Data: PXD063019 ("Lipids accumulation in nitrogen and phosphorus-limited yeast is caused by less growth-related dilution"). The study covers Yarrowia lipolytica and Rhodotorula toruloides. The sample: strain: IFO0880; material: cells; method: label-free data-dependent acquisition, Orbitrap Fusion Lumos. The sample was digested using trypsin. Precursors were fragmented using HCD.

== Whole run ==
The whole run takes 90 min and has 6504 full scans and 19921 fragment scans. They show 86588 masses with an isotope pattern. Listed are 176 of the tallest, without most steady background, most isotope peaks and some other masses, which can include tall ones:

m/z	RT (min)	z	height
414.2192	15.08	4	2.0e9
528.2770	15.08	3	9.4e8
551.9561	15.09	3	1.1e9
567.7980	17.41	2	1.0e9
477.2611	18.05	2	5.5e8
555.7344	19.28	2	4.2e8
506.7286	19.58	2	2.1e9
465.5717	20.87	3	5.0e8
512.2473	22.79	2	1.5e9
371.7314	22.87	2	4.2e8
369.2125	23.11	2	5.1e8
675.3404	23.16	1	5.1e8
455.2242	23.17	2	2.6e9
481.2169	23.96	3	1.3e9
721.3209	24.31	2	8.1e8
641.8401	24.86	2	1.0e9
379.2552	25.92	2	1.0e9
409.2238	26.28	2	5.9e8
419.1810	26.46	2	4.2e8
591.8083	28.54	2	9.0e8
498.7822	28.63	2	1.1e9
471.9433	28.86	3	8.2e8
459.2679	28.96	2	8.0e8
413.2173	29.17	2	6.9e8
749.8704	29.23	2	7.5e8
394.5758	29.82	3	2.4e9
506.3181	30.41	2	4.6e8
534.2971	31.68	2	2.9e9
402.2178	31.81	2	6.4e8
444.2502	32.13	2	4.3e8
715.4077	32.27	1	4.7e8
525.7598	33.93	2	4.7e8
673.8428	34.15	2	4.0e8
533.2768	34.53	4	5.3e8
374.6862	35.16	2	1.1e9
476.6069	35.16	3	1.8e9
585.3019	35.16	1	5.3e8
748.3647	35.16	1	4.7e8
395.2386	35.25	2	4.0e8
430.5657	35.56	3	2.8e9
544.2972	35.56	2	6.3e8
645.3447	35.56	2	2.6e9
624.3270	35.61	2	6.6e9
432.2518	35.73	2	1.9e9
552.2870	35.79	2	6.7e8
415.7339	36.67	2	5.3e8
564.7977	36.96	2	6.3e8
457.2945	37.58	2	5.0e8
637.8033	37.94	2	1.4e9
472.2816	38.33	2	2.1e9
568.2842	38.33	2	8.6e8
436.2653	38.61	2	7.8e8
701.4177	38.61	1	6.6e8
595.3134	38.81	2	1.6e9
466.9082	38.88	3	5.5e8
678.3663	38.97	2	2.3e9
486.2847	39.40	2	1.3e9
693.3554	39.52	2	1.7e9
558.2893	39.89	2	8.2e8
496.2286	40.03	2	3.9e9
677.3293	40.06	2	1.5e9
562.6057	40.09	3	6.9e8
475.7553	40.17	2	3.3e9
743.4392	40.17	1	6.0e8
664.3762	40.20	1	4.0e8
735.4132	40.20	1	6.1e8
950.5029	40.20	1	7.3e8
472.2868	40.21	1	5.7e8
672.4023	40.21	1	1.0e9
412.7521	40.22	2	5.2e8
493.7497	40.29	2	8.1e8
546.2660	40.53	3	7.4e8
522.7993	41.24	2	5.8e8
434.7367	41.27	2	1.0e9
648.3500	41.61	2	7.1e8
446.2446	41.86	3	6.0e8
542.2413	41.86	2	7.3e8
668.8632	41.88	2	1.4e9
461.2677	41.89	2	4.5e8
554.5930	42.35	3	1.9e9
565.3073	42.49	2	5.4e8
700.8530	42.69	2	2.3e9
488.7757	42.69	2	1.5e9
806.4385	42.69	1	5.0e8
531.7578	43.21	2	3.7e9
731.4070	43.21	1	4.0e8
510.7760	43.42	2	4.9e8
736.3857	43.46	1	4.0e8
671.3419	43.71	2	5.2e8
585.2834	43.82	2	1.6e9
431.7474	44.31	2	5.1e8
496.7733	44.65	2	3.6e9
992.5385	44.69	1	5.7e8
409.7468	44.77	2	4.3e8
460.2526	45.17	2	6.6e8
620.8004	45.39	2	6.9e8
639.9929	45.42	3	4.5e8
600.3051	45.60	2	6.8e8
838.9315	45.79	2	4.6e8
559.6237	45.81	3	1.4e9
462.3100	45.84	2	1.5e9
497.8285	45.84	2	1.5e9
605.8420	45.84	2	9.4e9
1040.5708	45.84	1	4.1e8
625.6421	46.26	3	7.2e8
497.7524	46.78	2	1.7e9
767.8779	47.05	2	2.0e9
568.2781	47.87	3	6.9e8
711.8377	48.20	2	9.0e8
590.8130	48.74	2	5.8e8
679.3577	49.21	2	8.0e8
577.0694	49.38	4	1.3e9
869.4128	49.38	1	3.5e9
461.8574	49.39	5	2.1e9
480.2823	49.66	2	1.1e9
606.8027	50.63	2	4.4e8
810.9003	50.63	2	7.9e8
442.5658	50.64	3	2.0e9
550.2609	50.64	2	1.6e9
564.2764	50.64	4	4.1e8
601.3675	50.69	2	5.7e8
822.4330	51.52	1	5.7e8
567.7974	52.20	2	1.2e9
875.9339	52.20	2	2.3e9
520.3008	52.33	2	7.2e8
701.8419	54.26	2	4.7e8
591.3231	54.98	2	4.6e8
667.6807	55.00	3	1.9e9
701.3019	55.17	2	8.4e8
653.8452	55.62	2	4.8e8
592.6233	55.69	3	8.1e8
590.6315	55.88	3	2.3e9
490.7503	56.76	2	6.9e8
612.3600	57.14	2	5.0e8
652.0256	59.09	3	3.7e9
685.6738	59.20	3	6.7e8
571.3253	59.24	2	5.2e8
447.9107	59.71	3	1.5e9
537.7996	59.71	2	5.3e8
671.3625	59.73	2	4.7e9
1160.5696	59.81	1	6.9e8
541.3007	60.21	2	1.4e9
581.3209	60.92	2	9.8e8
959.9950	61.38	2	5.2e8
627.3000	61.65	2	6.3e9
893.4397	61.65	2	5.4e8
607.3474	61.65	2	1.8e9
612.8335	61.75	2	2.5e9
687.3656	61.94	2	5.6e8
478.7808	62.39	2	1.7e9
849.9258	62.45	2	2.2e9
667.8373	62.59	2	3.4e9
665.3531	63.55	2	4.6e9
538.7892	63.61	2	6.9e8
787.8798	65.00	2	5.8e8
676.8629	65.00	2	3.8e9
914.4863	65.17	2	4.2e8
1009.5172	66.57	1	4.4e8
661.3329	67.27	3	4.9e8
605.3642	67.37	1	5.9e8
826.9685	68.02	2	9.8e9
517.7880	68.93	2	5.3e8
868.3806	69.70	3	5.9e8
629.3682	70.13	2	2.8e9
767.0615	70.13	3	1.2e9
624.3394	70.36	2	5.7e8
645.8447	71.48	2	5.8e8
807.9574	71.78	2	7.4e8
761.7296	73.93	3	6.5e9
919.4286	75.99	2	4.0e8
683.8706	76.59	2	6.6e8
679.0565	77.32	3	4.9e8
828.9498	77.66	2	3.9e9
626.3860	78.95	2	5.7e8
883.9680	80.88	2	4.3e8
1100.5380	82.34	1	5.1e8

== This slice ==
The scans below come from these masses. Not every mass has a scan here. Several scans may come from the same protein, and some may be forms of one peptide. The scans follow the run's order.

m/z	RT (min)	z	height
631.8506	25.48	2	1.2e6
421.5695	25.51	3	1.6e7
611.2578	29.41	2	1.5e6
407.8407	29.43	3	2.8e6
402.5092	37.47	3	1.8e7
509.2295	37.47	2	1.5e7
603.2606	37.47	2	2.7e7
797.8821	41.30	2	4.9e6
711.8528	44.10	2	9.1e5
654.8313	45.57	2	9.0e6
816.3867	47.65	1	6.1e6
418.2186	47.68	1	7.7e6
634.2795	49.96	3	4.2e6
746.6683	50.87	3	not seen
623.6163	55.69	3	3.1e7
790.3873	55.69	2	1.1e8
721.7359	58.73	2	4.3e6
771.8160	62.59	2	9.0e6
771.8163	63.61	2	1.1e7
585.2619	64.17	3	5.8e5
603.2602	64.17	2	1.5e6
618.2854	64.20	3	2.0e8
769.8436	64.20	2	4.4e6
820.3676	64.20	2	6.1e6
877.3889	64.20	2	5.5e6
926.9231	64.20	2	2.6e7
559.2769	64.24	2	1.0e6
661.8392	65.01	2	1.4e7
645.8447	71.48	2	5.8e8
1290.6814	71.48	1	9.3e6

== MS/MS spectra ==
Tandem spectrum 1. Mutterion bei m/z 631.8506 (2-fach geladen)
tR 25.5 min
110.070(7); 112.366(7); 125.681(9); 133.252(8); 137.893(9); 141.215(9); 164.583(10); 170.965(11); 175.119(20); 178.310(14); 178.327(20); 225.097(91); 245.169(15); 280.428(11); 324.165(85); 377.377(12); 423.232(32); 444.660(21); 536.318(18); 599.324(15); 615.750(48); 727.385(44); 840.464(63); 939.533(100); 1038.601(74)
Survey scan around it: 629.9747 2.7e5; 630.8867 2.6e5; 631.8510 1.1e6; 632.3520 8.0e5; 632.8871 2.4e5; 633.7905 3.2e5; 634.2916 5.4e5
Annotated peaks: y1 +R (175.12) | y5 (599.32) | y6 +Q (727.39) | y7 +I (840.46) | y8 +V (939.53) | y9 +V (1038.60) | b2 +SH (225.10) | b3 +V (324.17) | b4 +V (423.23) | b5 +I (536.32) | Imm-H (110.07)
Match: SHVVIQVSTHR
ID confidence: very high

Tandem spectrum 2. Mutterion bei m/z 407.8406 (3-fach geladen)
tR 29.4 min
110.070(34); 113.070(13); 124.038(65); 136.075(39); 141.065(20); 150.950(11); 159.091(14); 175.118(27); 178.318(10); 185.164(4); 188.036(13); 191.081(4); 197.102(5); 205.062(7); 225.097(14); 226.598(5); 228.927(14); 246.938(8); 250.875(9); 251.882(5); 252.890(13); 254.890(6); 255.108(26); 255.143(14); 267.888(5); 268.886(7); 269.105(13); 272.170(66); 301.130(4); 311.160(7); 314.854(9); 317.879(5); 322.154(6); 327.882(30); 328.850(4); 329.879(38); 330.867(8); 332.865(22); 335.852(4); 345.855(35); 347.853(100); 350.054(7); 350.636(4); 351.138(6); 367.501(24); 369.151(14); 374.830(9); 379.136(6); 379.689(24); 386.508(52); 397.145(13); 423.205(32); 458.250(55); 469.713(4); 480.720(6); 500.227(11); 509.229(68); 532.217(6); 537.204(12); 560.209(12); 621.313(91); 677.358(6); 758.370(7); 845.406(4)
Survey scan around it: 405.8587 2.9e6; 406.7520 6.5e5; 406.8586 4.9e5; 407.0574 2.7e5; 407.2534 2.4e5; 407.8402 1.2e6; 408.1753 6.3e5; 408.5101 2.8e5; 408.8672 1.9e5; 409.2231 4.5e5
Annotated peaks: y1 +R (175.12) | y2 +P (272.17) | y3 +W (458.25) | y4 +Y (621.31) | y4++ (311.16) | y5 +H (758.37) | y5++ (379.69) | y6 +S (845.41) | y6++ (423.21) | y7++ +D (480.72) | y8++ +G (509.23) | b2 +GM[+15.9949] (205.06) | y2-NH3 (255.14) | y8-H2O++ (500.23) | b2-CH4SO (141.07) | b6-CH4SO (537.20) | precursor-CH4SO+++ (386.51) | int(SH-CO) (197.10) | int(SH) (225.10) | int(HY) (301.13) | int(GDSH) (397.15) | Imm-H (110.07) | Imm-Y (136.08) | Imm-W (159.09)
Match: GM[+15.9949]GDSHYWPR
ID confidence: very high

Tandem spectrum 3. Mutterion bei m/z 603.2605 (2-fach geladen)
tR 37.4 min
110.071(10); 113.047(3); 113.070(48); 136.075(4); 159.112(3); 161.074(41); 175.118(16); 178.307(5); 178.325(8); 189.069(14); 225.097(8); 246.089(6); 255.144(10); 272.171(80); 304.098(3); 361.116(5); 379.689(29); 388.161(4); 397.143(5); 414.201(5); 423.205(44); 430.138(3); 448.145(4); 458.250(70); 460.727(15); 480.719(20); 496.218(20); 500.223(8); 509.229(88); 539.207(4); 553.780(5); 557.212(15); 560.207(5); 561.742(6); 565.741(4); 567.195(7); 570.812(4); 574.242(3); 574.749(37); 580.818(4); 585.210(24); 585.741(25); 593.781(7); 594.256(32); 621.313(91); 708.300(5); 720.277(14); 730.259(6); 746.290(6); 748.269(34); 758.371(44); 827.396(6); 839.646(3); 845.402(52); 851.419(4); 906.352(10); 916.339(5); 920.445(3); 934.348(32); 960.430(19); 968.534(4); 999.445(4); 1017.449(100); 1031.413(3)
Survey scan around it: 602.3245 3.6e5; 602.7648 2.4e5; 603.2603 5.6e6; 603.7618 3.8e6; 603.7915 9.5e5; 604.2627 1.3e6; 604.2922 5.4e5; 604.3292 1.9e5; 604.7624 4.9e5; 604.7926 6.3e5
Against scan 2, this peptide measures about 15.99 Da lighter. Shared peaks include scan 2's y3, y4, y5, y5++, y6, y6++, y7++ and y8++. Shifted by that mass: that scan's b2 to 189.07.
Annotated peaks: y1 +R (175.12) | y2 +P (272.17) | y3 +W (458.25) | y4 +Y (621.31) | y5 +H (758.37) | y5++ (379.69) | y6 +S (845.40) | y6++ (423.21) | y7 +D (960.43) | y7++ (480.72) | y8 +G (1017.45) | y8++ (509.23) | y9++ +M (574.75) | b2 +GM (189.07) | b3 +G (246.09) | b4 +D (361.12) | b5 +S (448.15) | b6 +H (585.21) | b7 +Y (748.27) | b8 +W (934.35) | y2-NH3 (255.14) | y6-H2O (827.40) | y6-H2O++ (414.20) | y8-H2O (999.45) | y8-H2O++ (500.22) | y9-H2O++ (565.74) | b5-H2O (430.14) | b6-H2O (567.20) | b7-H2O (730.26) | b8-H2O (916.34) | a2 (161.07) | a6 (557.21) | a7 (720.28) | a8 (906.35) | precursor-H2O++ (594.26) | int(SH) (225.10) | int(SHY) (388.16) | int(GDSH) (397.14) | int(SHYW) (574.24) | Imm-H (110.07) | Imm-Y (136.08)
Match: GMGDSHYWPR
ID confidence: very high

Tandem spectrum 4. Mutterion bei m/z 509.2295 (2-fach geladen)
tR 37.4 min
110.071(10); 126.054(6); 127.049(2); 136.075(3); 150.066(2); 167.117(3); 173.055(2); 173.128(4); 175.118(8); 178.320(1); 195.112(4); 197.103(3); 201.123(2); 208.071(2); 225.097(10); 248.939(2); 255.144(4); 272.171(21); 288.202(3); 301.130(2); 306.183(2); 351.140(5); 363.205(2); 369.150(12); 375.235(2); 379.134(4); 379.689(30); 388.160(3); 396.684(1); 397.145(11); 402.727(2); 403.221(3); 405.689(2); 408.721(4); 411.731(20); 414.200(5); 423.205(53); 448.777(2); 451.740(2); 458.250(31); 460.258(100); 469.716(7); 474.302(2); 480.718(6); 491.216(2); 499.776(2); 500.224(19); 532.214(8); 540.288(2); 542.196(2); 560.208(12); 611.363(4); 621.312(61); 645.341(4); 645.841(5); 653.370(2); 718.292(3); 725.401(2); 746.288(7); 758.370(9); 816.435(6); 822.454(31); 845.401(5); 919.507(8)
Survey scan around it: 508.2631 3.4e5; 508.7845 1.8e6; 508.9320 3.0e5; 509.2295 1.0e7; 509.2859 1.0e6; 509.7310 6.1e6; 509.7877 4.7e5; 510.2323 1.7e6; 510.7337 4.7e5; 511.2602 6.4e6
Against scan 3, the neutral mass is about 188.06 Da lighter. The two peak together, so the shorter may have broken off the longer in the ion source. Shared peaks include that scan's y2, y3, y4, y5, y5++, y6, y6++ and y7++. Moved by the same mass: scan 3's b4 to 173.06 (b2 here), b6 to 397.15 (b4 here), b7 to 560.21 (b5 here), b8 to 746.29 (b6 here).
Annotated peaks: y1 +R (175.12) | y2 +P (272.17) | y3 +W (458.25) | y4 +Y (621.31) | y5 +H (758.37) | y5++ (379.69) | y6 +S (845.40) | y6++ (423.21) | y7++ +D (480.72) | b2 +GD (173.06) | b4 +SH (397.15) | b5 +Y (560.21) | b6 +W (746.29) | y2-NH3 (255.14) | y6-H2O++ (414.20) | b4-H2O (379.13) | b5-H2O (542.20) | a4 (369.15) | a5 (532.21) | a6 (718.29) | precursor-H2O++ (500.22) | int(SH-CO) (197.10) | int(SH) (225.10) | int(HY) (301.13) | int(SHY) (388.16) | Imm-H (110.07) | Imm-Y (136.08)
Match: GDSHYWPR
ID confidence: very high

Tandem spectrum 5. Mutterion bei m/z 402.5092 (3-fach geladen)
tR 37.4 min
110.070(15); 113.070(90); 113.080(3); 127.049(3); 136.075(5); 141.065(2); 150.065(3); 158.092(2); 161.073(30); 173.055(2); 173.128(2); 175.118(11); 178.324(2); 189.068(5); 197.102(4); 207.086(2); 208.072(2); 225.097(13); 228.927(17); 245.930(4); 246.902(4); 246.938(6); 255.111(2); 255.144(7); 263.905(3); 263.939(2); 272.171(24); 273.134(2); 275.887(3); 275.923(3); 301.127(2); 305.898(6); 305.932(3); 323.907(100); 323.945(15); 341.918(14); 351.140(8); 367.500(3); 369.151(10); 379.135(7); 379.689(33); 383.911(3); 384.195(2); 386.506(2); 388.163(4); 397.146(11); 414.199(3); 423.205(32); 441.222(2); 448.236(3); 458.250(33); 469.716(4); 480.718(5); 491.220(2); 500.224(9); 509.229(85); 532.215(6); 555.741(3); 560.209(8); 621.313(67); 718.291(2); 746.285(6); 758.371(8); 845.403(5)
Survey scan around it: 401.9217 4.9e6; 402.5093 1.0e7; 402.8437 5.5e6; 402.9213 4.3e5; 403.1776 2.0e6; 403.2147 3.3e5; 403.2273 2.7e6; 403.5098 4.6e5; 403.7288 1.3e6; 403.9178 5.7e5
Same neutral mass as scan 3, at another charge and at about the same time. Recurring here: that scan's y3, y4, y5, y5++, y6, y6++, y7++ and y8++.
Annotated peaks: y1 +R (175.12) | y2 +P (272.17) | y3 +W (458.25) | y4 +Y (621.31) | y5 +H (758.37) | y5++ (379.69) | y6 +S (845.40) | y6++ (423.21) | y7++ +D (480.72) | y8++ +G (509.23) | b2 +GM (189.07) | y1-NH3 (158.09) | y2-NH3 (255.14) | y3-NH3 (441.22) | y6-H2O++ (414.20) | y8-H2O++ (500.22) | a2 (161.07) | int(GD) (173.06) | int(SH-CO) (197.10) | int(SH-H2O) (207.09) | int(SH) (225.10) | int(HY-CO) (273.13) | int(HY) (301.13) | int(SHY) (388.16) | int(GDSH) (397.15) | Imm-H (110.07) | Imm-Y (136.08)
Match: GMGDSHYWPR
ID confidence: very high

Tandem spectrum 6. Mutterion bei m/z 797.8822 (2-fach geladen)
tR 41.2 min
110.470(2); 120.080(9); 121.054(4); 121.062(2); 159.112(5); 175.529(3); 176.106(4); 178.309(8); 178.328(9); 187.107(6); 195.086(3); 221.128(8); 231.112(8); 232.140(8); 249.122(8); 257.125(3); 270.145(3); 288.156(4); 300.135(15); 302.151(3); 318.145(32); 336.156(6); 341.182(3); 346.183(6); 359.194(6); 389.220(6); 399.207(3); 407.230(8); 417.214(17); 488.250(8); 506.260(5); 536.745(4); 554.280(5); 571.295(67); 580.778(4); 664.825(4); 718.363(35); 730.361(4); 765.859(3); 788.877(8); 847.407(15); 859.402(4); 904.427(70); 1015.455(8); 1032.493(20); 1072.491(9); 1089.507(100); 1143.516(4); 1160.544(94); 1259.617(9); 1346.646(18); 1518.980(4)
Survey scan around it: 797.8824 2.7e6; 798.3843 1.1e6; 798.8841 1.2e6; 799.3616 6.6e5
Annotated peaks: y2 +GR (232.14) | y3 +N (346.18) | y5 +PQ (571.30) | y6 +F (718.36) | y7 +E (847.41) | y8 +G (904.43) | y9 +Q (1032.49) | y10 +G (1089.51) | y11 +A (1160.54) | y11++ (580.78) | y12 +V (1259.62) | y13 +S (1346.65) | b2 +FT (249.12) | b3 +S (336.16) | b5 +VA (506.26) | y9-NH3 (1015.46) | y10-NH3++ (536.75) | y11-NH3 (1143.52) | y13-H2O++ (664.83) | b2-H2O (231.11) | b3-H2O (318.15) | b4-H2O (417.21) | b5-H2O (488.25) | b9-H2O (859.40) | a2 (221.13) | precursor-H2O++ (788.88) | int(SV-CO) (159.11) | int(SV) (187.11) | int(AGQ) (257.13) | int(TSV-H2O) (270.15) | int(TSV) (288.16) | int(TSVA) (359.19) | Imm-F (120.08)
Match: FTSVAGQGEFPQNGR
ID confidence: very high

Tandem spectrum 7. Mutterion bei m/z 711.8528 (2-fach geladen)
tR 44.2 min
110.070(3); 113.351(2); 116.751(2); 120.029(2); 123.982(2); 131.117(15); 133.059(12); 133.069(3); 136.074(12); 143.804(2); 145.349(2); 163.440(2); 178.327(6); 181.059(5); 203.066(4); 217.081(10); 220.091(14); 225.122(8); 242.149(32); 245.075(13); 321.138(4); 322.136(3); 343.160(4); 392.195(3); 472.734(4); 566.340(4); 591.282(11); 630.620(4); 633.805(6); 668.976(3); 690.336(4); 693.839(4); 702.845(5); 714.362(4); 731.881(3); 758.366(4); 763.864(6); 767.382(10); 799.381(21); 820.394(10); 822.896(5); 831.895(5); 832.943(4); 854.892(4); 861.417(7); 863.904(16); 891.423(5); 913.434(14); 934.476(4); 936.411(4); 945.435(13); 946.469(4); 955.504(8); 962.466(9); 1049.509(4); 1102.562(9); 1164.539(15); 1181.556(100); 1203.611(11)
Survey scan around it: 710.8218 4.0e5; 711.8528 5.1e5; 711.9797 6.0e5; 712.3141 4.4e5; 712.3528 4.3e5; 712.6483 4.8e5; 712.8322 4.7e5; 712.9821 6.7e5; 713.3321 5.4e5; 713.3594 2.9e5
Annotated peaks: y1 +N (133.06) | y2 +S (220.09) | y3 +T (321.14) | y10 (1181.56) | y10++ (591.28) | b2 +LQ (242.15) | b5 +PAR (566.34) | b8 +PYE (955.50) | b9 +F (1102.56) | b10 +T (1203.61) | y2-NH3 (203.07) | y10-NH3 (1164.54) | b2-NH3 (225.12) | precursor-H2O++ (702.85) | Imm-Y (136.07)
Match: LQPARPYEFTSN
ID confidence: very high

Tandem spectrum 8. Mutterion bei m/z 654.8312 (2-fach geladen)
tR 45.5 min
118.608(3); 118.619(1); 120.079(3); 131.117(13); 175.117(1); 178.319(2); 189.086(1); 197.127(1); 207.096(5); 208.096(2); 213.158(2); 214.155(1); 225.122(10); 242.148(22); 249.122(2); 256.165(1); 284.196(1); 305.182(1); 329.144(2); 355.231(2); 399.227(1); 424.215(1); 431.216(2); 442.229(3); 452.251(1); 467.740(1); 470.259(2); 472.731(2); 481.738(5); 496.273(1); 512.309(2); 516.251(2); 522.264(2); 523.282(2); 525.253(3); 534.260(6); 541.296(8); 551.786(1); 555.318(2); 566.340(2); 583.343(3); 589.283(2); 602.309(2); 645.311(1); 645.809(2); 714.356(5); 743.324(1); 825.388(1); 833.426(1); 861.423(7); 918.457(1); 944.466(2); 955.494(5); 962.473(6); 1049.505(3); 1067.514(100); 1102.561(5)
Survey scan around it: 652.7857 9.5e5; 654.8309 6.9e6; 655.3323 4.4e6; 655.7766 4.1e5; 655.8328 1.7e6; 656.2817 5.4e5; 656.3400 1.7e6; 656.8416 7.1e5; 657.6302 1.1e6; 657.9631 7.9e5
Compared with scan 7, the neutral mass is about 114.04 Da lighter. Shared peaks include that scan's b2, b5, b8 and b9. Moved by the same mass, divided by the ion's charge: that scan's y3 to 207.10 (y2 here), y10 to 1067.51 (y9 here), y10++ to 534.26 (y9++ here).
Annotated peaks: y2 +TS (207.10) | y6 (743.32) | y9 +PAR (1067.51) | y9++ (534.26) | b2 +LQ (242.15) | b5 +PAR (566.34) | b8 +PYE (955.49) | b9 +F (1102.56) | b9++ (551.79) | b10++ +T (602.31) | y2-H2O (189.09) | y9-H2O (1049.51) | y9-H2O++ (525.25) | y10-H2O++ (589.28) | b2-NH3 (225.12) | a2 (214.16) | int(FT) (249.12) | int(PARPYE) (714.36) | Imm-F (120.08)
Match: LQPARPYEFTS
ID confidence: very high

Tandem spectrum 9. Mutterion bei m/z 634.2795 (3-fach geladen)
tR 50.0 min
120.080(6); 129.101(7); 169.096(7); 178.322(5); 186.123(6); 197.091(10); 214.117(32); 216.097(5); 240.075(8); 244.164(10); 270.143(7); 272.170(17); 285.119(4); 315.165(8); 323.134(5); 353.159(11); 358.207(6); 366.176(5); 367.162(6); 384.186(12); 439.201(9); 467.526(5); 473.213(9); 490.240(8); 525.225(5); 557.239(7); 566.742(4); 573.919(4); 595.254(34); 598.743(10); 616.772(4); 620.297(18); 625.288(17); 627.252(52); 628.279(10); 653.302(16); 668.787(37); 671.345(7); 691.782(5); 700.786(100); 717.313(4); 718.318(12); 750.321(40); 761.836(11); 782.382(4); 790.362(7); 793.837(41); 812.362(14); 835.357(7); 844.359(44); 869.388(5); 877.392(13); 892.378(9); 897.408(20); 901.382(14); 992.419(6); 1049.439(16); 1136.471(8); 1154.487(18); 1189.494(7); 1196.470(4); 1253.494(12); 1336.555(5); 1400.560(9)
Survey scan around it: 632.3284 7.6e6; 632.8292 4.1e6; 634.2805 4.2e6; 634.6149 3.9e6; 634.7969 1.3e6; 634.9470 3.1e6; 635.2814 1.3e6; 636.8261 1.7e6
Annotated peaks: y2 +PR (272.17) | y3 +W[+31.9898] (490.24) | y4 +Y (653.30) | y5 +H (790.36) | y6 +S (877.39) | y6++ (439.20) | y7 +D (992.42) | y8 +G (1049.44) | y8++ (525.23) | y9 +M[+15.9949] (1196.47) | y9++ (598.74) | y10 +G (1253.49) | y10++ (627.25) | y11 +F (1400.56) | y11++ (700.79) | y12++ +V (750.32) | y13++ +S (793.84) | y14++ +T (844.36) | y15++ +N (901.38) | b2 +VN (214.12) | b3 +T (315.17) | y3-NH3 (473.21) | y9-CH4SO++ (566.74) | y10-CH4SO (1189.49) | y10-CH4SO++ (595.25) | y11-CH4SO++ (668.79) | y11-H2O++ (691.78) | y12-CH4SO++ (718.32) | y13-CH4SO++ (761.84) | y14-CH4SO++ (812.36) | b2-NH3 (197.09) | b4-H2O (384.19) | b8-NH3 (835.36) | b9-NH3 (892.38) | a2 (186.12) | precursor-H2O+++ (628.28) | int(NT) (216.10) | Imm-F (120.08)
Match: VNTSVFGM[+15.9949]GDSHYW[+31.9898]PR
ID confidence: high

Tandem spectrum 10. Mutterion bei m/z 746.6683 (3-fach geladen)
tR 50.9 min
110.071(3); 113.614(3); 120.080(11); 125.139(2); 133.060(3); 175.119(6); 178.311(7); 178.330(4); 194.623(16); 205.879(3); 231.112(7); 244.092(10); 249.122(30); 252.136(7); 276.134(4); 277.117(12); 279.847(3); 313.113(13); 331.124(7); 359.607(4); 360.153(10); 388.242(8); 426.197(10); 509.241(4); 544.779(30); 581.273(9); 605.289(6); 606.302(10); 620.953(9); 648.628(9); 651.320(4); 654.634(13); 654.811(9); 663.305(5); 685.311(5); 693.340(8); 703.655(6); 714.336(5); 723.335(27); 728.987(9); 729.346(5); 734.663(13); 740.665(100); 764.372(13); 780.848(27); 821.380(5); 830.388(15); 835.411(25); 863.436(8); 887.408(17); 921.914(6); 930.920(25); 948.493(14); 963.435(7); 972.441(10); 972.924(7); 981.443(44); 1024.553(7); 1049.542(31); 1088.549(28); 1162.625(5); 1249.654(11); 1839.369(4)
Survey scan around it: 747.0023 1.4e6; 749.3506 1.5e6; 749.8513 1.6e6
Annotated peaks: y1 +R (175.12) | y3 +GR (388.24) | y3++ (194.62) | y4++ +D (252.14) | y10++ (581.27) | y11++ +F (654.81) | y12++ +H (723.34) | y13++ +D (780.85) | y14++ +V (830.39) | y15++ +N (887.41) | y16++ +S (930.92) | y16+++ (620.95) | y17++ +T (981.44) | y17+++ (654.63) | y18+++ +F (703.66) | b2 +EF (277.12) | y12-H2O++ (714.34) | y14-H2O++ (821.38) | y16-H2O++ (921.91) | y17-H2O++ (972.44) | y17-NH3++ (972.92) | b3-H2O (360.15) | a2 (249.12) | precursor-H2O+++ (740.67) | Imm-H (110.07) | Imm-F (120.08)
Match: EFTSNVDHFGWQTGEDGRR
ID confidence: very high

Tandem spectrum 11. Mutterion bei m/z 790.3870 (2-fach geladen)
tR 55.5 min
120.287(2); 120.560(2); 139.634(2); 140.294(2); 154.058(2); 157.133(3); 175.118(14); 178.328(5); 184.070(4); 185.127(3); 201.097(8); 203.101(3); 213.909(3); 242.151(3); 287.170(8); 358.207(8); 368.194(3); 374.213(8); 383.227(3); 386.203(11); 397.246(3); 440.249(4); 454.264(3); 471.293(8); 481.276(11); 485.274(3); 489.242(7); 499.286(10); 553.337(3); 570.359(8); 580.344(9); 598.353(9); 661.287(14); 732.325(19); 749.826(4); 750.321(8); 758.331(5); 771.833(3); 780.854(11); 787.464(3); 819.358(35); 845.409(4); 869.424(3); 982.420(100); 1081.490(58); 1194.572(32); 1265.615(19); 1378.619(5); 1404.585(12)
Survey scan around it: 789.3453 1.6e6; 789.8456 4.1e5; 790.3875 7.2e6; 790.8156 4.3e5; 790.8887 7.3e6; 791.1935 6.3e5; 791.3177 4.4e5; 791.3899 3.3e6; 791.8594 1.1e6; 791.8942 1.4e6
Annotated peaks: y1 +R (175.12) | y3 +QA (374.21) | y4 +D (489.24) | y6 +GD (661.29) | y7 +A (732.33) | y8 +S (819.36) | y9 +Y (982.42) | y10 +V (1081.49) | y11 +L (1194.57) | y12 +A (1265.62) | b5 (386.20) | b6 +L (499.29) | b7 +V (598.35) | b3-H2O (184.07) | b5-H2O (368.19) | b6-H2O (481.28) | b7-H2O (580.34) | a5 (358.21) | a6 (471.29) | a7 (570.36) | int(LA-CO) (157.13) | int(LA) (185.13) | int(GLA) (242.15)
Match: GSGLALVYSAGDDQAR
ID confidence: very high

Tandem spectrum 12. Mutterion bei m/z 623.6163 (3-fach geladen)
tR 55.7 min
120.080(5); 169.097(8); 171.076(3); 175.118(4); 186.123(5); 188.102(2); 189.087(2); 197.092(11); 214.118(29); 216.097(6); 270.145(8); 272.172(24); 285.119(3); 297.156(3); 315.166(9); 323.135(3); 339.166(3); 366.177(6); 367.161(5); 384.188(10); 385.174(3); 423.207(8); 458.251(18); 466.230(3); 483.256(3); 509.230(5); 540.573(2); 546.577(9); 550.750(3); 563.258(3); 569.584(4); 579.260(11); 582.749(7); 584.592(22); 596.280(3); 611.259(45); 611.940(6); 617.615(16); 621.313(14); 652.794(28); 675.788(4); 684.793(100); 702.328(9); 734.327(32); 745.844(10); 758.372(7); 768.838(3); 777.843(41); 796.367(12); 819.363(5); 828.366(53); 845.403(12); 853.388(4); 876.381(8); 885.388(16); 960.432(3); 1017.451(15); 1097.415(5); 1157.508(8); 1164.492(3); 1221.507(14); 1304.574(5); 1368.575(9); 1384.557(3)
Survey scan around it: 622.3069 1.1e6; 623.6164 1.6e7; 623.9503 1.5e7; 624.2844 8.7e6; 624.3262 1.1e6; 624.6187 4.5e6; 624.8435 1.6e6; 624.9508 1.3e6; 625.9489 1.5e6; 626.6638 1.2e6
Relative to scan 9, the neutral mass is about 31.99 Da lighter. Recurring here: scan 9's b2, b3 and y2. Shifted by that mass, divided by the ion's charge: scan 9's y3 to 458.25, y4 to 621.31, y5 to 758.37, y6 to 845.40, y6++ to 423.21.
Annotated peaks: y1 +R (175.12) | y2 +P (272.17) | y3 +W (458.25) | y4 +Y (621.31) | y5 +H (758.37) | y6 +S (845.40) | y6++ (423.21) | y7 +D (960.43) | y8 +G (1017.45) | y8++ (509.23) | y9 +M[+15.9949] (1164.49) | y9++ (582.75) | y10 +G (1221.51) | y10++ (611.26) | y11 +F (1368.58) | y11++ (684.79) | y12++ +V (734.33) | y13++ +S (777.84) | y14++ +T (828.37) | y15++ +N (885.39) | b2 +VN (214.12) | b3 +T (315.17) | y9-CH4SO++ (550.75) | y10-CH4SO (1157.51) | y10-CH4SO++ (579.26) | y11-CH4SO (1304.57) | y11-CH4SO++ (652.79) | y11-H2O++ (675.79) | y12-CH4SO++ (702.33) | y13-CH4SO++ (745.84) | y13-H2O++ (768.84) | y14-CH4SO++ (796.37) | y14-H2O++ (819.36) | y15-CH4SO++ (853.39) | y15-H2O++ (876.38) | b2-NH3 (197.09) | b3-H2O (297.16) | b4-H2O (384.19) | b4-NH3 (385.17) | b5-H2O (483.26) | a2 (186.12) | precursor-H2O+++ (617.62) | int(TS-H2O) (171.08) | int(NT-CO) (188.10) | int(TS) (189.09) | int(NT) (216.10) | Imm-F (120.08)
Match: VNTSVFGM[+15.9949]GDSHYWPR
ID confidence: very high

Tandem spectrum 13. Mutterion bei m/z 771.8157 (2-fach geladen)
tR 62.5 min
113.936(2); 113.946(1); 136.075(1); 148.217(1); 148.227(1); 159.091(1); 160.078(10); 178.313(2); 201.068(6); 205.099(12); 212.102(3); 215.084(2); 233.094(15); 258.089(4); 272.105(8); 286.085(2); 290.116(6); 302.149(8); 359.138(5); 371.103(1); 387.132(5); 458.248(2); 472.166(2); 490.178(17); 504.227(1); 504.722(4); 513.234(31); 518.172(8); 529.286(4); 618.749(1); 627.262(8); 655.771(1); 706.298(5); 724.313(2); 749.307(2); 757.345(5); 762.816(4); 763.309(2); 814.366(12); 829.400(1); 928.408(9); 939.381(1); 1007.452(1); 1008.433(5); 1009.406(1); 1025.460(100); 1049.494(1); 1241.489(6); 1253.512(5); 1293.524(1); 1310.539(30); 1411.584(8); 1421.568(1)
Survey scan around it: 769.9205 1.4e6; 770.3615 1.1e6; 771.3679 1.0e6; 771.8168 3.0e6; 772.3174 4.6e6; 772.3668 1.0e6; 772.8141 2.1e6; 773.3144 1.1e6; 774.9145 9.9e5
Annotated peaks: y1 +W (205.10) | y2 +P (302.15) | y3 +R (458.25) | y4 +A (529.29) | y5 +C[+125.0477] (757.35) | y6 +G (814.37) | y7 +N (928.41) | y8 +P (1025.46) | y8++ (513.23) | y9 +C[+125.0477] (1253.51) | y9++ (627.26) | y10 +G (1310.54) | y10++ (655.77) | y11 +T (1411.58) | y11++ (706.30) | b2 +MT (233.09) | b3 +G (290.12) | b4 +C[+125.0477] (518.17) | b10 (1241.49) | y8-NH3 (1008.43) | y8-NH3++ (504.72) | y9-NH3++ (618.75) | b2-H2O (215.08) | b3-H2O (272.11) | a4 (490.18) | precursor-H2O++ (762.82) | precursor-NH3++ (763.31) | int(PN) (212.10) | int(GC[+125.0477]-CO) (258.09) | int(GC[+125.0477]) (286.09) | int(TGC[+125.0477]) (387.13) | int(PNGC[+125.0477]AR) (724.31) | Imm-W (159.09)
Match: MTGC[+125.0477]PNGC[+125.0477]ARPW
ID confidence: very high

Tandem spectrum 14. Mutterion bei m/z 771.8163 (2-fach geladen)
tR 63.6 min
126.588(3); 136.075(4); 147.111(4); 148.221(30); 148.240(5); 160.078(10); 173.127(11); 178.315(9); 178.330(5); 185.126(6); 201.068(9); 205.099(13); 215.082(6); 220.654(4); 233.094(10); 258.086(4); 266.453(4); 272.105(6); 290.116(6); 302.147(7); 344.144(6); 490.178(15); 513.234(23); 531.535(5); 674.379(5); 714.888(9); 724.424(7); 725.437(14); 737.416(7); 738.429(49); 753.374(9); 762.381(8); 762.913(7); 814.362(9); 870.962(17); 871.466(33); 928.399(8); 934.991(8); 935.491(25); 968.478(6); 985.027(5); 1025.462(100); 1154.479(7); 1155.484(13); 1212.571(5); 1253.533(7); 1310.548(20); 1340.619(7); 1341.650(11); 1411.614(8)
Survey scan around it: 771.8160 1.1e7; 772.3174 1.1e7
The same precursor as scan 13. The peaks in common include that scan's y2, y6, y7, y8, y8++, y9, y10 and y11.
Annotated peaks: y1 +W (205.10) | y2 +P (302.15) | y6 (814.36) | y7 +N (928.40) | y8 +P (1025.46) | y8++ (513.23) | y9 +C[+125.0477] (1253.53) | y10 +G (1310.55) | y11 +T (1411.61) | b2 +MT (233.09) | b3 +G (290.12) | b2-H2O (215.08) | b3-H2O (272.11)
Match: MTGC[+125.0477]PNGC[+125.0477]ARPW
ID confidence: very high

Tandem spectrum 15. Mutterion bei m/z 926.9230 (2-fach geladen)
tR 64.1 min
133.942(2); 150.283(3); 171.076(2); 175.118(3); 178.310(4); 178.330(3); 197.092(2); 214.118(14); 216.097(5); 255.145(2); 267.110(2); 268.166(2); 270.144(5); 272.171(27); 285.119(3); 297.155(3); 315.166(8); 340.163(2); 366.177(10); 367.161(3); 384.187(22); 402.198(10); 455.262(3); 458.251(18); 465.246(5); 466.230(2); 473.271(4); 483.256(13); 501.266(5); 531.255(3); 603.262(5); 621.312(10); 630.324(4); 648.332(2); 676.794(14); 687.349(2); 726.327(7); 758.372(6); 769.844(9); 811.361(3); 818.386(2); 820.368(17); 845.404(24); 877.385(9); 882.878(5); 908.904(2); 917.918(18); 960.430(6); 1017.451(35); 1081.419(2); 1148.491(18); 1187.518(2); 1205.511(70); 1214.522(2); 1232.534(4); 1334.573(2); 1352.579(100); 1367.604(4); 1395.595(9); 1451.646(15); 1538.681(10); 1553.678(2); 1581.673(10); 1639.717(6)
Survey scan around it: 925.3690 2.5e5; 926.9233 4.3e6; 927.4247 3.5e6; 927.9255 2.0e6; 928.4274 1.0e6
Relative to scan 12, the neutral mass is about 16.00 Da lighter. The peaks in common include that scan's y1, y2, y3, y4, y5, y6, y7 and y8. Moved by the same mass, divided by the ion's charge: scan 12's y9 to 1148.49, y10 to 1205.51, y10++ to 603.26, y11 to 1352.58, y11++ to 676.79.
Annotated peaks: y1 +R (175.12) | y2 +P (272.17) | y3 +W (458.25) | y4 +Y (621.31) | y5 +H (758.37) | y6 +S (845.40) | y7 +D (960.43) | y8 +G (1017.45) | y9 +M (1148.49) | y10 +G (1205.51) | y10++ (603.26) | y11 +F (1352.58) | y11++ (676.79) | y12 +V (1451.65) | y12++ (726.33) | y13 +S (1538.68) | y13++ (769.84) | y14 +T (1639.72) | y14++ (820.37) | y15++ +N (877.39) | b2 +VN (214.12) | b3 +T (315.17) | b4 +S (402.20) | b5 +V (501.27) | b6 +F (648.33) | b12 (1232.53) | b13 +Y (1395.60) | b14 +W (1581.67) | y2-NH3 (255.15) | y11-H2O (1334.57) | y14-H2O++ (811.36) | b2-NH3 (197.09) | b3-H2O (297.16) | b4-H2O (384.19) | b5-H2O (483.26) | b6-H2O (630.32) | b7-H2O (687.35) | b8-H2O (818.39) | b12-H2O (1214.52) | a5 (473.27) | a13 (1367.60) | a14 (1553.68) | precursor-H2O++ (917.92) | int(NT) (216.10)
Match: VNTSVFGMGDSHYWPR
ID confidence: very high

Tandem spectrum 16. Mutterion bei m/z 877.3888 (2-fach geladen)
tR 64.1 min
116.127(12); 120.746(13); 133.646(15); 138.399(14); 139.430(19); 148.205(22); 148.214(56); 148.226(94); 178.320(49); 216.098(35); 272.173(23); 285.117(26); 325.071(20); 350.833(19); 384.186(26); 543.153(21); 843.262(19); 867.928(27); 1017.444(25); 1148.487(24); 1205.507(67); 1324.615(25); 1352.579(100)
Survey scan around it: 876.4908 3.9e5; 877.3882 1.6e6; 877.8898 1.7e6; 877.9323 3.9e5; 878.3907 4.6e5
Relative to scan 15, the neutral mass is about 99.07 Da lighter. The two peak together, so the shorter may have broken off the longer in the ion source. Shared peaks include that scan's y2, y8, y9, y10 and y11. Shifted by that mass: that scan's b3 to 216.10 (b2 here).
Annotated peaks: y2 +PR (272.17) | y8 (1017.44) | y9 +M (1148.49) | y10 +G (1205.51) | y11 +F (1352.58) | b2 +NT (216.10) | b3-H2O (285.12) | b4-H2O (384.19)
Match: NTSVFGMGDSHYWPR
ID confidence: high

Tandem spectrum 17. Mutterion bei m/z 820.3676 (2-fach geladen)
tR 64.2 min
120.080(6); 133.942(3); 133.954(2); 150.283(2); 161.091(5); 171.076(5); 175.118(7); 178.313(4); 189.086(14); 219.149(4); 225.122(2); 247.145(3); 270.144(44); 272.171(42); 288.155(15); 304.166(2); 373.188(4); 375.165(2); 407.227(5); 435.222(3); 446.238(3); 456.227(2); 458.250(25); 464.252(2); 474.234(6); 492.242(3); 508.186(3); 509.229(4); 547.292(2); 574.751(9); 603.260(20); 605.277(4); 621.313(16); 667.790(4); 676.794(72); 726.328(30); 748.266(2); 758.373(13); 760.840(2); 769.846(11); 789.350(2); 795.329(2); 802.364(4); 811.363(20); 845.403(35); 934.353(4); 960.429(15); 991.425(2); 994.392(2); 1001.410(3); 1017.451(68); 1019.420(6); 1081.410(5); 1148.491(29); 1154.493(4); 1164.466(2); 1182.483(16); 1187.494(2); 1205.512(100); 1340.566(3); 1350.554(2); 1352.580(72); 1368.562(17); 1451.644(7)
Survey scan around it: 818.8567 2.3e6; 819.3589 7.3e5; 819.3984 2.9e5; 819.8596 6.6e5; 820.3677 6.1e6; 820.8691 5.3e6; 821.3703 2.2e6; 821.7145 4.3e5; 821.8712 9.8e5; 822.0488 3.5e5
Compared with scan 16, this peptide measures about 114.04 Da lighter. The two peak together, so the shorter may have broken off the longer in the ion source. Recurring here: that scan's y2, y8, y9, y10 and y11.
Annotated peaks: y1 +R (175.12) | y2 +P (272.17) | y3 +W (458.25) | y4 +Y (621.31) | y5 +H (758.37) | y6 +S (845.40) | y7 +D (960.43) | y8 +G (1017.45) | y8++ (509.23) | y9 +M (1148.49) | y9++ (574.75) | y10 +G (1205.51) | y10++ (603.26) | y11 +F (1352.58) | y11++ (676.79) | y12 +V (1451.64) | y12++ (726.33) | y13++ +S (769.85) | b2 +TS (189.09) | b3 +V (288.16) | b4 +F (435.22) | b5 +G (492.24) | b8 +MGD (795.33) | b10 +SH (1019.42) | b11 +Y (1182.48) | b12 +W (1368.56) | y10-H2O (1187.49) | y11-H2O++ (667.79) | y13-H2O++ (760.84) | b2-H2O (171.08) | b3-H2O (270.14) | b5-H2O (474.23) | b6-H2O (605.28) | b10-H2O (1001.41) | b11-H2O (1164.47) | b12-H2O (1350.55) | a2 (161.09) | a4 (407.23) | a5 (464.25) | a10 (991.43) | a11 (1154.49) | a12 (1340.57) | precursor-H2O++ (811.36) | int(VF-CO) (219.15) | int(VF) (247.15) | int(VFG) (304.17) | Imm-F (120.08)
Match: TSVFGMGDSHYWPR
ID confidence: very high

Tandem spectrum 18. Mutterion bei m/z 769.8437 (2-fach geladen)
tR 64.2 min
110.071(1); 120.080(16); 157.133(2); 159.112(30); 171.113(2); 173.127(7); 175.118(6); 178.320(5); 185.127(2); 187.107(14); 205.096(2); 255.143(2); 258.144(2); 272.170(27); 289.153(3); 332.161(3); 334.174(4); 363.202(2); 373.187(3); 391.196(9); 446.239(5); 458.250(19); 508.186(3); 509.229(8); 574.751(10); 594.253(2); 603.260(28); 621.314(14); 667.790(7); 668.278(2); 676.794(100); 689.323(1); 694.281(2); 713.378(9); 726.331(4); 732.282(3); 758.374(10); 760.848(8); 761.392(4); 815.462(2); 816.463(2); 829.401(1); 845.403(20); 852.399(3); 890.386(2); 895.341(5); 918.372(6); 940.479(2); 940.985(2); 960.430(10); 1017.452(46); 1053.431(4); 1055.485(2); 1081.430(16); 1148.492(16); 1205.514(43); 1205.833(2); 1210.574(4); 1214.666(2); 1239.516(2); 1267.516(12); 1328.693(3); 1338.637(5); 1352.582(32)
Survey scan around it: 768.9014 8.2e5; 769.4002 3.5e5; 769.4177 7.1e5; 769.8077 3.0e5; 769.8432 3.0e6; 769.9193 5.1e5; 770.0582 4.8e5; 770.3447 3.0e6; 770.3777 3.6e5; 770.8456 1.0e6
Relative to scan 17, the neutral mass is about 101.05 Da lighter. The two peak together, so the shorter may have broken off the longer in the ion source. Shared peaks include that scan's y8++, y9, y9++, y10, y10++, y11, y11++ and y12++. Shifted by that mass: scan 17's b3 to 187.11 (b2 here), b4 to 334.17 (b3 here), b5 to 391.20 (b4 here), b8 to 694.28 (b7 here), b10 to 918.37 (b9 here).
Annotated peaks: y1 +R (175.12) | y2 +P (272.17) | y3 +W (458.25) | y4 +Y (621.31) | y5 +H (758.37) | y6 +S (845.40) | y7 +D (960.43) | y8 +G (1017.45) | y8++ (509.23) | y9 +M (1148.49) | y9++ (574.75) | y10 +G (1205.51) | y10++ (603.26) | y11 +F (1352.58) | y11++ (676.79) | y12++ +V (726.33) | b2 +SV (187.11) | b3 +F (334.17) | b4 +G (391.20) | b7 +MGD (694.28) | b9 +SH (918.37) | b10 +Y (1081.43) | b11 +W (1267.52) | y2-NH3 (255.14) | y10-H2O++ (594.25) | y11-H2O++ (667.79) | y11-NH3++ (668.28) | b4-H2O (373.19) | a2 (159.11) | a4 (363.20) | a9 (890.39) | a11 (1239.52) | int(FG) (205.10) | Imm-H (110.07) | Imm-F (120.08)
Match: SVFGMGDSHYWPR
ID confidence: very high

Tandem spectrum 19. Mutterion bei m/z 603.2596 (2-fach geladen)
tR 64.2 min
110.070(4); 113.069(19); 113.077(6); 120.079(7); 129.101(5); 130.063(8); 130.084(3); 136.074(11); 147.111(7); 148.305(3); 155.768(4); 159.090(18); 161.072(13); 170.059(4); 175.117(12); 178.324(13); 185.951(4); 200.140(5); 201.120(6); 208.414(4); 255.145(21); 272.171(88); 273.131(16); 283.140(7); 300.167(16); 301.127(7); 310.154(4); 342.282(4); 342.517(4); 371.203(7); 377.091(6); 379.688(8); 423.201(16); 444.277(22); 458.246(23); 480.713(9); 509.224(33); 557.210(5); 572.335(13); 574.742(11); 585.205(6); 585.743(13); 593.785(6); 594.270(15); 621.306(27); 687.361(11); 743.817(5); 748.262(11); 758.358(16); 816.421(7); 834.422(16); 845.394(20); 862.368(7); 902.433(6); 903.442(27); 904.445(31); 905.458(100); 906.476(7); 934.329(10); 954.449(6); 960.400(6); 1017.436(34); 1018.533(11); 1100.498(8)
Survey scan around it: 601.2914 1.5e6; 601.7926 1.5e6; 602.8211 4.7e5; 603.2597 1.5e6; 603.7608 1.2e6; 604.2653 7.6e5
The same neutral mass as scan 5, at another charge, but 27 min later. Recurring here: scan 5's y3, y4, y5, y5++, y6, y6++, y7++ and y8++.
Annotated peaks: y1 +R (175.12) | y2 +P (272.17) | y3 +W (458.25) | y4 +Y (621.31) | y5 +H (758.36) | y5++ (379.69) | y6 +S (845.39) | y6++ (423.20) | y7++ +D (480.71) | y8 +G (1017.44) | y8++ (509.22) | y9++ +M (574.74) | b6 (585.21) | b7 +Y (748.26) | y2-NH3 (255.15) | a2 (161.07) | a6 (557.21) | int(HY-CO) (273.13) | int(HY) (301.13) | Imm-H (110.07) | Imm-Y (136.07) | Imm-W (159.09)
Match: GMGDSHYWPR
ID confidence: very high

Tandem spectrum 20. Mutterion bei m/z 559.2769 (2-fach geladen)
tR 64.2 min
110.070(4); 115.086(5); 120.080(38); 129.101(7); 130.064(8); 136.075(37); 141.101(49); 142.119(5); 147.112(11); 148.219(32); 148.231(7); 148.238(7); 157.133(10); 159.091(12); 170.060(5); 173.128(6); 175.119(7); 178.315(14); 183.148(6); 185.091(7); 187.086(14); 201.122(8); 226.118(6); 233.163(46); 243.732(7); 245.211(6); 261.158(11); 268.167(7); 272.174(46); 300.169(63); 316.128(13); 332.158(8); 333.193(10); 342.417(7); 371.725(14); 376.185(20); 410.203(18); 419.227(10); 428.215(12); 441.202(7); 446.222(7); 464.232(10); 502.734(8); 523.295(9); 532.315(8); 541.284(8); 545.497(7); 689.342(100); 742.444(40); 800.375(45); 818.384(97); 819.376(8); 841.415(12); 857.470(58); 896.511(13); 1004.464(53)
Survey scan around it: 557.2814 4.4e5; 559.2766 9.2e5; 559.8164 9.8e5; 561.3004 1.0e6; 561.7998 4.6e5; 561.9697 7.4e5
Annotated peaks: y1 +K (147.11) | y2 +W (333.19) | y3 +M (464.23) | y5 +PQ (689.34) | y6 +E (818.38) | y7 +W (1004.46) | y7++ (502.73) | b2 +IW (300.17) | y1-H2O (129.10) | y3-H2O (446.22) | y6-H2O (800.38) | a2 (272.17) | int(PQ) (226.12) | int(WE) (316.13) | Imm-W (159.09)
Match: IWEPQMWK
ID confidence: very high

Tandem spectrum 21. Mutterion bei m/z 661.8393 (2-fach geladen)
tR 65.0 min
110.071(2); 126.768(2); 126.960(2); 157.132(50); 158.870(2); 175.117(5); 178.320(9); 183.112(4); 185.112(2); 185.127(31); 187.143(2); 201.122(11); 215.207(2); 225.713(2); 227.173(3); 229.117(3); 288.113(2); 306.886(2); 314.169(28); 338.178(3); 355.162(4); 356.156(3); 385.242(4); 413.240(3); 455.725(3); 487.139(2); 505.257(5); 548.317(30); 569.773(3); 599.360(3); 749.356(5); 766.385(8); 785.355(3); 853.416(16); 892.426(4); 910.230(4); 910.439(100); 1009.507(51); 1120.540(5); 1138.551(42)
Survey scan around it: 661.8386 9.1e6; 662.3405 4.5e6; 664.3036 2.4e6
Annotated peaks: y1 +R (175.12) | y2 +Y (338.18) | y4 +PL (548.32) | y5 +W[+31.9898] (766.39) | y6 +S (853.42) | y7 +G (910.44) | y7++ (455.73) | y8 +V (1009.51) | y8++ (505.26) | y9 +E (1138.55) | y9++ (569.77) | b2 +AI (185.13) | b3 +E (314.17) | b4 +V (413.24) | y5-NH3 (749.36) | y7-H2O (892.43) | y9-H2O (1120.54) | a2 (157.13) | a4 (385.24) | int(EV-CO) (201.12) | int(EV) (229.12)
Match: AIEVGSW[+31.9898]PLYR
ID confidence: high

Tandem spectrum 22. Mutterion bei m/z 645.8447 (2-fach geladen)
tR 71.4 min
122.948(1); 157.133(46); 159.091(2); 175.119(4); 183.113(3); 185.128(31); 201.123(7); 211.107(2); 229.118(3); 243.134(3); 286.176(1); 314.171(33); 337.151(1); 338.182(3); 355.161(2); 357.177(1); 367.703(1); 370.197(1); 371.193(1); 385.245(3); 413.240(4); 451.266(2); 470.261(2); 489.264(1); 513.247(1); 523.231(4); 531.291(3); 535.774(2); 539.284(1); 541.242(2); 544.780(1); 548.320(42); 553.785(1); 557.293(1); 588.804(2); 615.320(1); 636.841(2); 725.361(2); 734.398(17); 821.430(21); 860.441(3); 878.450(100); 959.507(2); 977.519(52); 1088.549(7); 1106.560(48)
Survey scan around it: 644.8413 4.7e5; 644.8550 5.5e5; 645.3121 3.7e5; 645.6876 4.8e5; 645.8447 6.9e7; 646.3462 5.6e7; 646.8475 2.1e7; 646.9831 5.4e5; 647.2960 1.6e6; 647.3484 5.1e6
Compared with scan 21, this peptide measures about 31.99 Da lighter. The peaks in common include that scan's b2, b3, b4, y1, y2 and y4. Shifted by that mass, divided by the ion's charge: scan 21's y5 to 734.40, y6 to 821.43, y7 to 878.45, y8 to 977.52, y8++ to 489.26.
Annotated peaks: y1 +R (175.12) | y2 +Y (338.18) | y3 +L (451.27) | y4 +P (548.32) | y5 +W (734.40) | y5++ (367.70) | y6 +S (821.43) | y7 +G (878.45) | y8 +V (977.52) | y8++ (489.26) | y9 +E (1106.56) | y9++ (553.79) | b2 +AI (185.13) | b3 +E (314.17) | b4 +V (413.24) | b5 +G (470.26) | b6 +S (557.29) | y4-NH3 (531.29) | y7-H2O (860.44) | y8-H2O (959.51) | y9-H2O (1088.55) | y9-H2O++ (544.78) | b6-H2O (539.28) | b7-H2O (725.36) | a2 (157.13) | a3 (286.18) | a4 (385.25) | precursor-H2O++ (636.84) | int(EV-CO) (201.12) | int(EV-H2O) (211.11) | int(EV) (229.12) | int(IE) (243.13) | Imm-W (159.09)
Match: AIEVGSWPLYR
ID confidence: very high

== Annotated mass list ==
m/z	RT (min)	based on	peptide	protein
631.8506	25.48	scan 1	SHVVIQVSTHR	assimilatory sulfite reductase (NADPH) (A0A0K3C730)
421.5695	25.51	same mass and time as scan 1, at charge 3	SHVVIQVSTHR	assimilatory sulfite reductase (NADPH) (A0A0K3C730)
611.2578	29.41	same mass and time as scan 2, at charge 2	GM[+15.9949]GDSHYWPR	assimilatory sulfite reductase (NADPH) (A0A0K3C730)
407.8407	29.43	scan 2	GM[+15.9949]GDSHYWPR	assimilatory sulfite reductase (NADPH) (A0A0K3C730)
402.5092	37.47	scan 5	GMGDSHYWPR	assimilatory sulfite reductase (NADPH) (A0A0K3C730)
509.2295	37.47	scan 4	GDSHYWPR	assimilatory sulfite reductase (NADPH) (A0A0K3C730)
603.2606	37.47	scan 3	GMGDSHYWPR	assimilatory sulfite reductase (NADPH) (A0A0K3C730)
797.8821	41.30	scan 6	FTSVAGQGEFPQNGR	assimilatory sulfite reductase (NADPH) (A0A0K3C730)
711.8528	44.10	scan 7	LQPARPYEFTSN	assimilatory sulfite reductase (NADPH) (A0A0K3C730)
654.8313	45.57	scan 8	LQPARPYEFTS	assimilatory sulfite reductase (NADPH) (A0A0K3C730)
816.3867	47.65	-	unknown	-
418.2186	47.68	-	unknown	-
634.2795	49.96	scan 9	VNTSVFGM[+15.9949]GDSHYW[+31.9898]PR	assimilatory sulfite reductase (NADPH) (A0A0K3C730)
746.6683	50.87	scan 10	EFTSNVDHFGWQTGEDGRR	assimilatory sulfite reductase (NADPH) (A0A0K3C730)
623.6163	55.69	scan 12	VNTSVFGM[+15.9949]GDSHYWPR	assimilatory sulfite reductase (NADPH) (A0A0K3C730)
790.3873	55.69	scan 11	GSGLALVYSAGDDQAR	assimilatory sulfite reductase (NADPH) (A0A0K3C730)
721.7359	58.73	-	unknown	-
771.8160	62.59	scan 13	MTGC[+125.0477]PNGC[+125.0477]ARPW	assimilatory sulfite reductase (NADPH) (A0A0K3C730)
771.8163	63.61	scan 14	MTGC[+125.0477]PNGC[+125.0477]ARPW	assimilatory sulfite reductase (NADPH) (A0A0K3C730)
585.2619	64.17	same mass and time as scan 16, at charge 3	NTSVFGMGDSHYWPR	assimilatory sulfite reductase (NADPH) (A0A0K3C730)
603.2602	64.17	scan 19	GMGDSHYWPR	assimilatory sulfite reductase (NADPH) (A0A0K3C730)
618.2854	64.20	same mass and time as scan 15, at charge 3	VNTSVFGMGDSHYWPR	assimilatory sulfite reductase (NADPH) (A0A0K3C730)
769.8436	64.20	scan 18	SVFGMGDSHYWPR	assimilatory sulfite reductase (NADPH) (A0A0K3C730)
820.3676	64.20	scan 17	TSVFGMGDSHYWPR	assimilatory sulfite reductase (NADPH) (A0A0K3C730)
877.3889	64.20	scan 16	NTSVFGMGDSHYWPR	assimilatory sulfite reductase (NADPH) (A0A0K3C730)
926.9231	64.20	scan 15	VNTSVFGMGDSHYWPR	assimilatory sulfite reductase (NADPH) (A0A0K3C730)
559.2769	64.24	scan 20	IWEPQMWK	assimilatory sulfite reductase (NADPH) (A0A0K3C730)
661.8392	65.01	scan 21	AIEVGSW[+31.9898]PLYR	assimilatory sulfite reductase (NADPH) (A0A0K3C730)
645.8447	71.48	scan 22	AIEVGSWPLYR	assimilatory sulfite reductase (NADPH) (A0A0K3C730)
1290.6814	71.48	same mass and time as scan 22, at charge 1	AIEVGSWPLYR	assimilatory sulfite reductase (NADPH) (A0A0K3C730)

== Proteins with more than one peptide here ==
- Scans 1, 2, 3, 4, 5, 6, 7, 8, 9, 10, 11, 12, 13, 14, 15, 16, 17, 18, 19, 20, 21 and 22: 15 peptides of assimilatory sulfite reductase (NADPH) (FGENESH: predicted gene_1.333, A0A0K3C730). These scans cover residues 261-271, 283-298, 754-764, 895-909, 926-941, 987-994, 1329-1354 and 1475-1486 of its 1573 residues.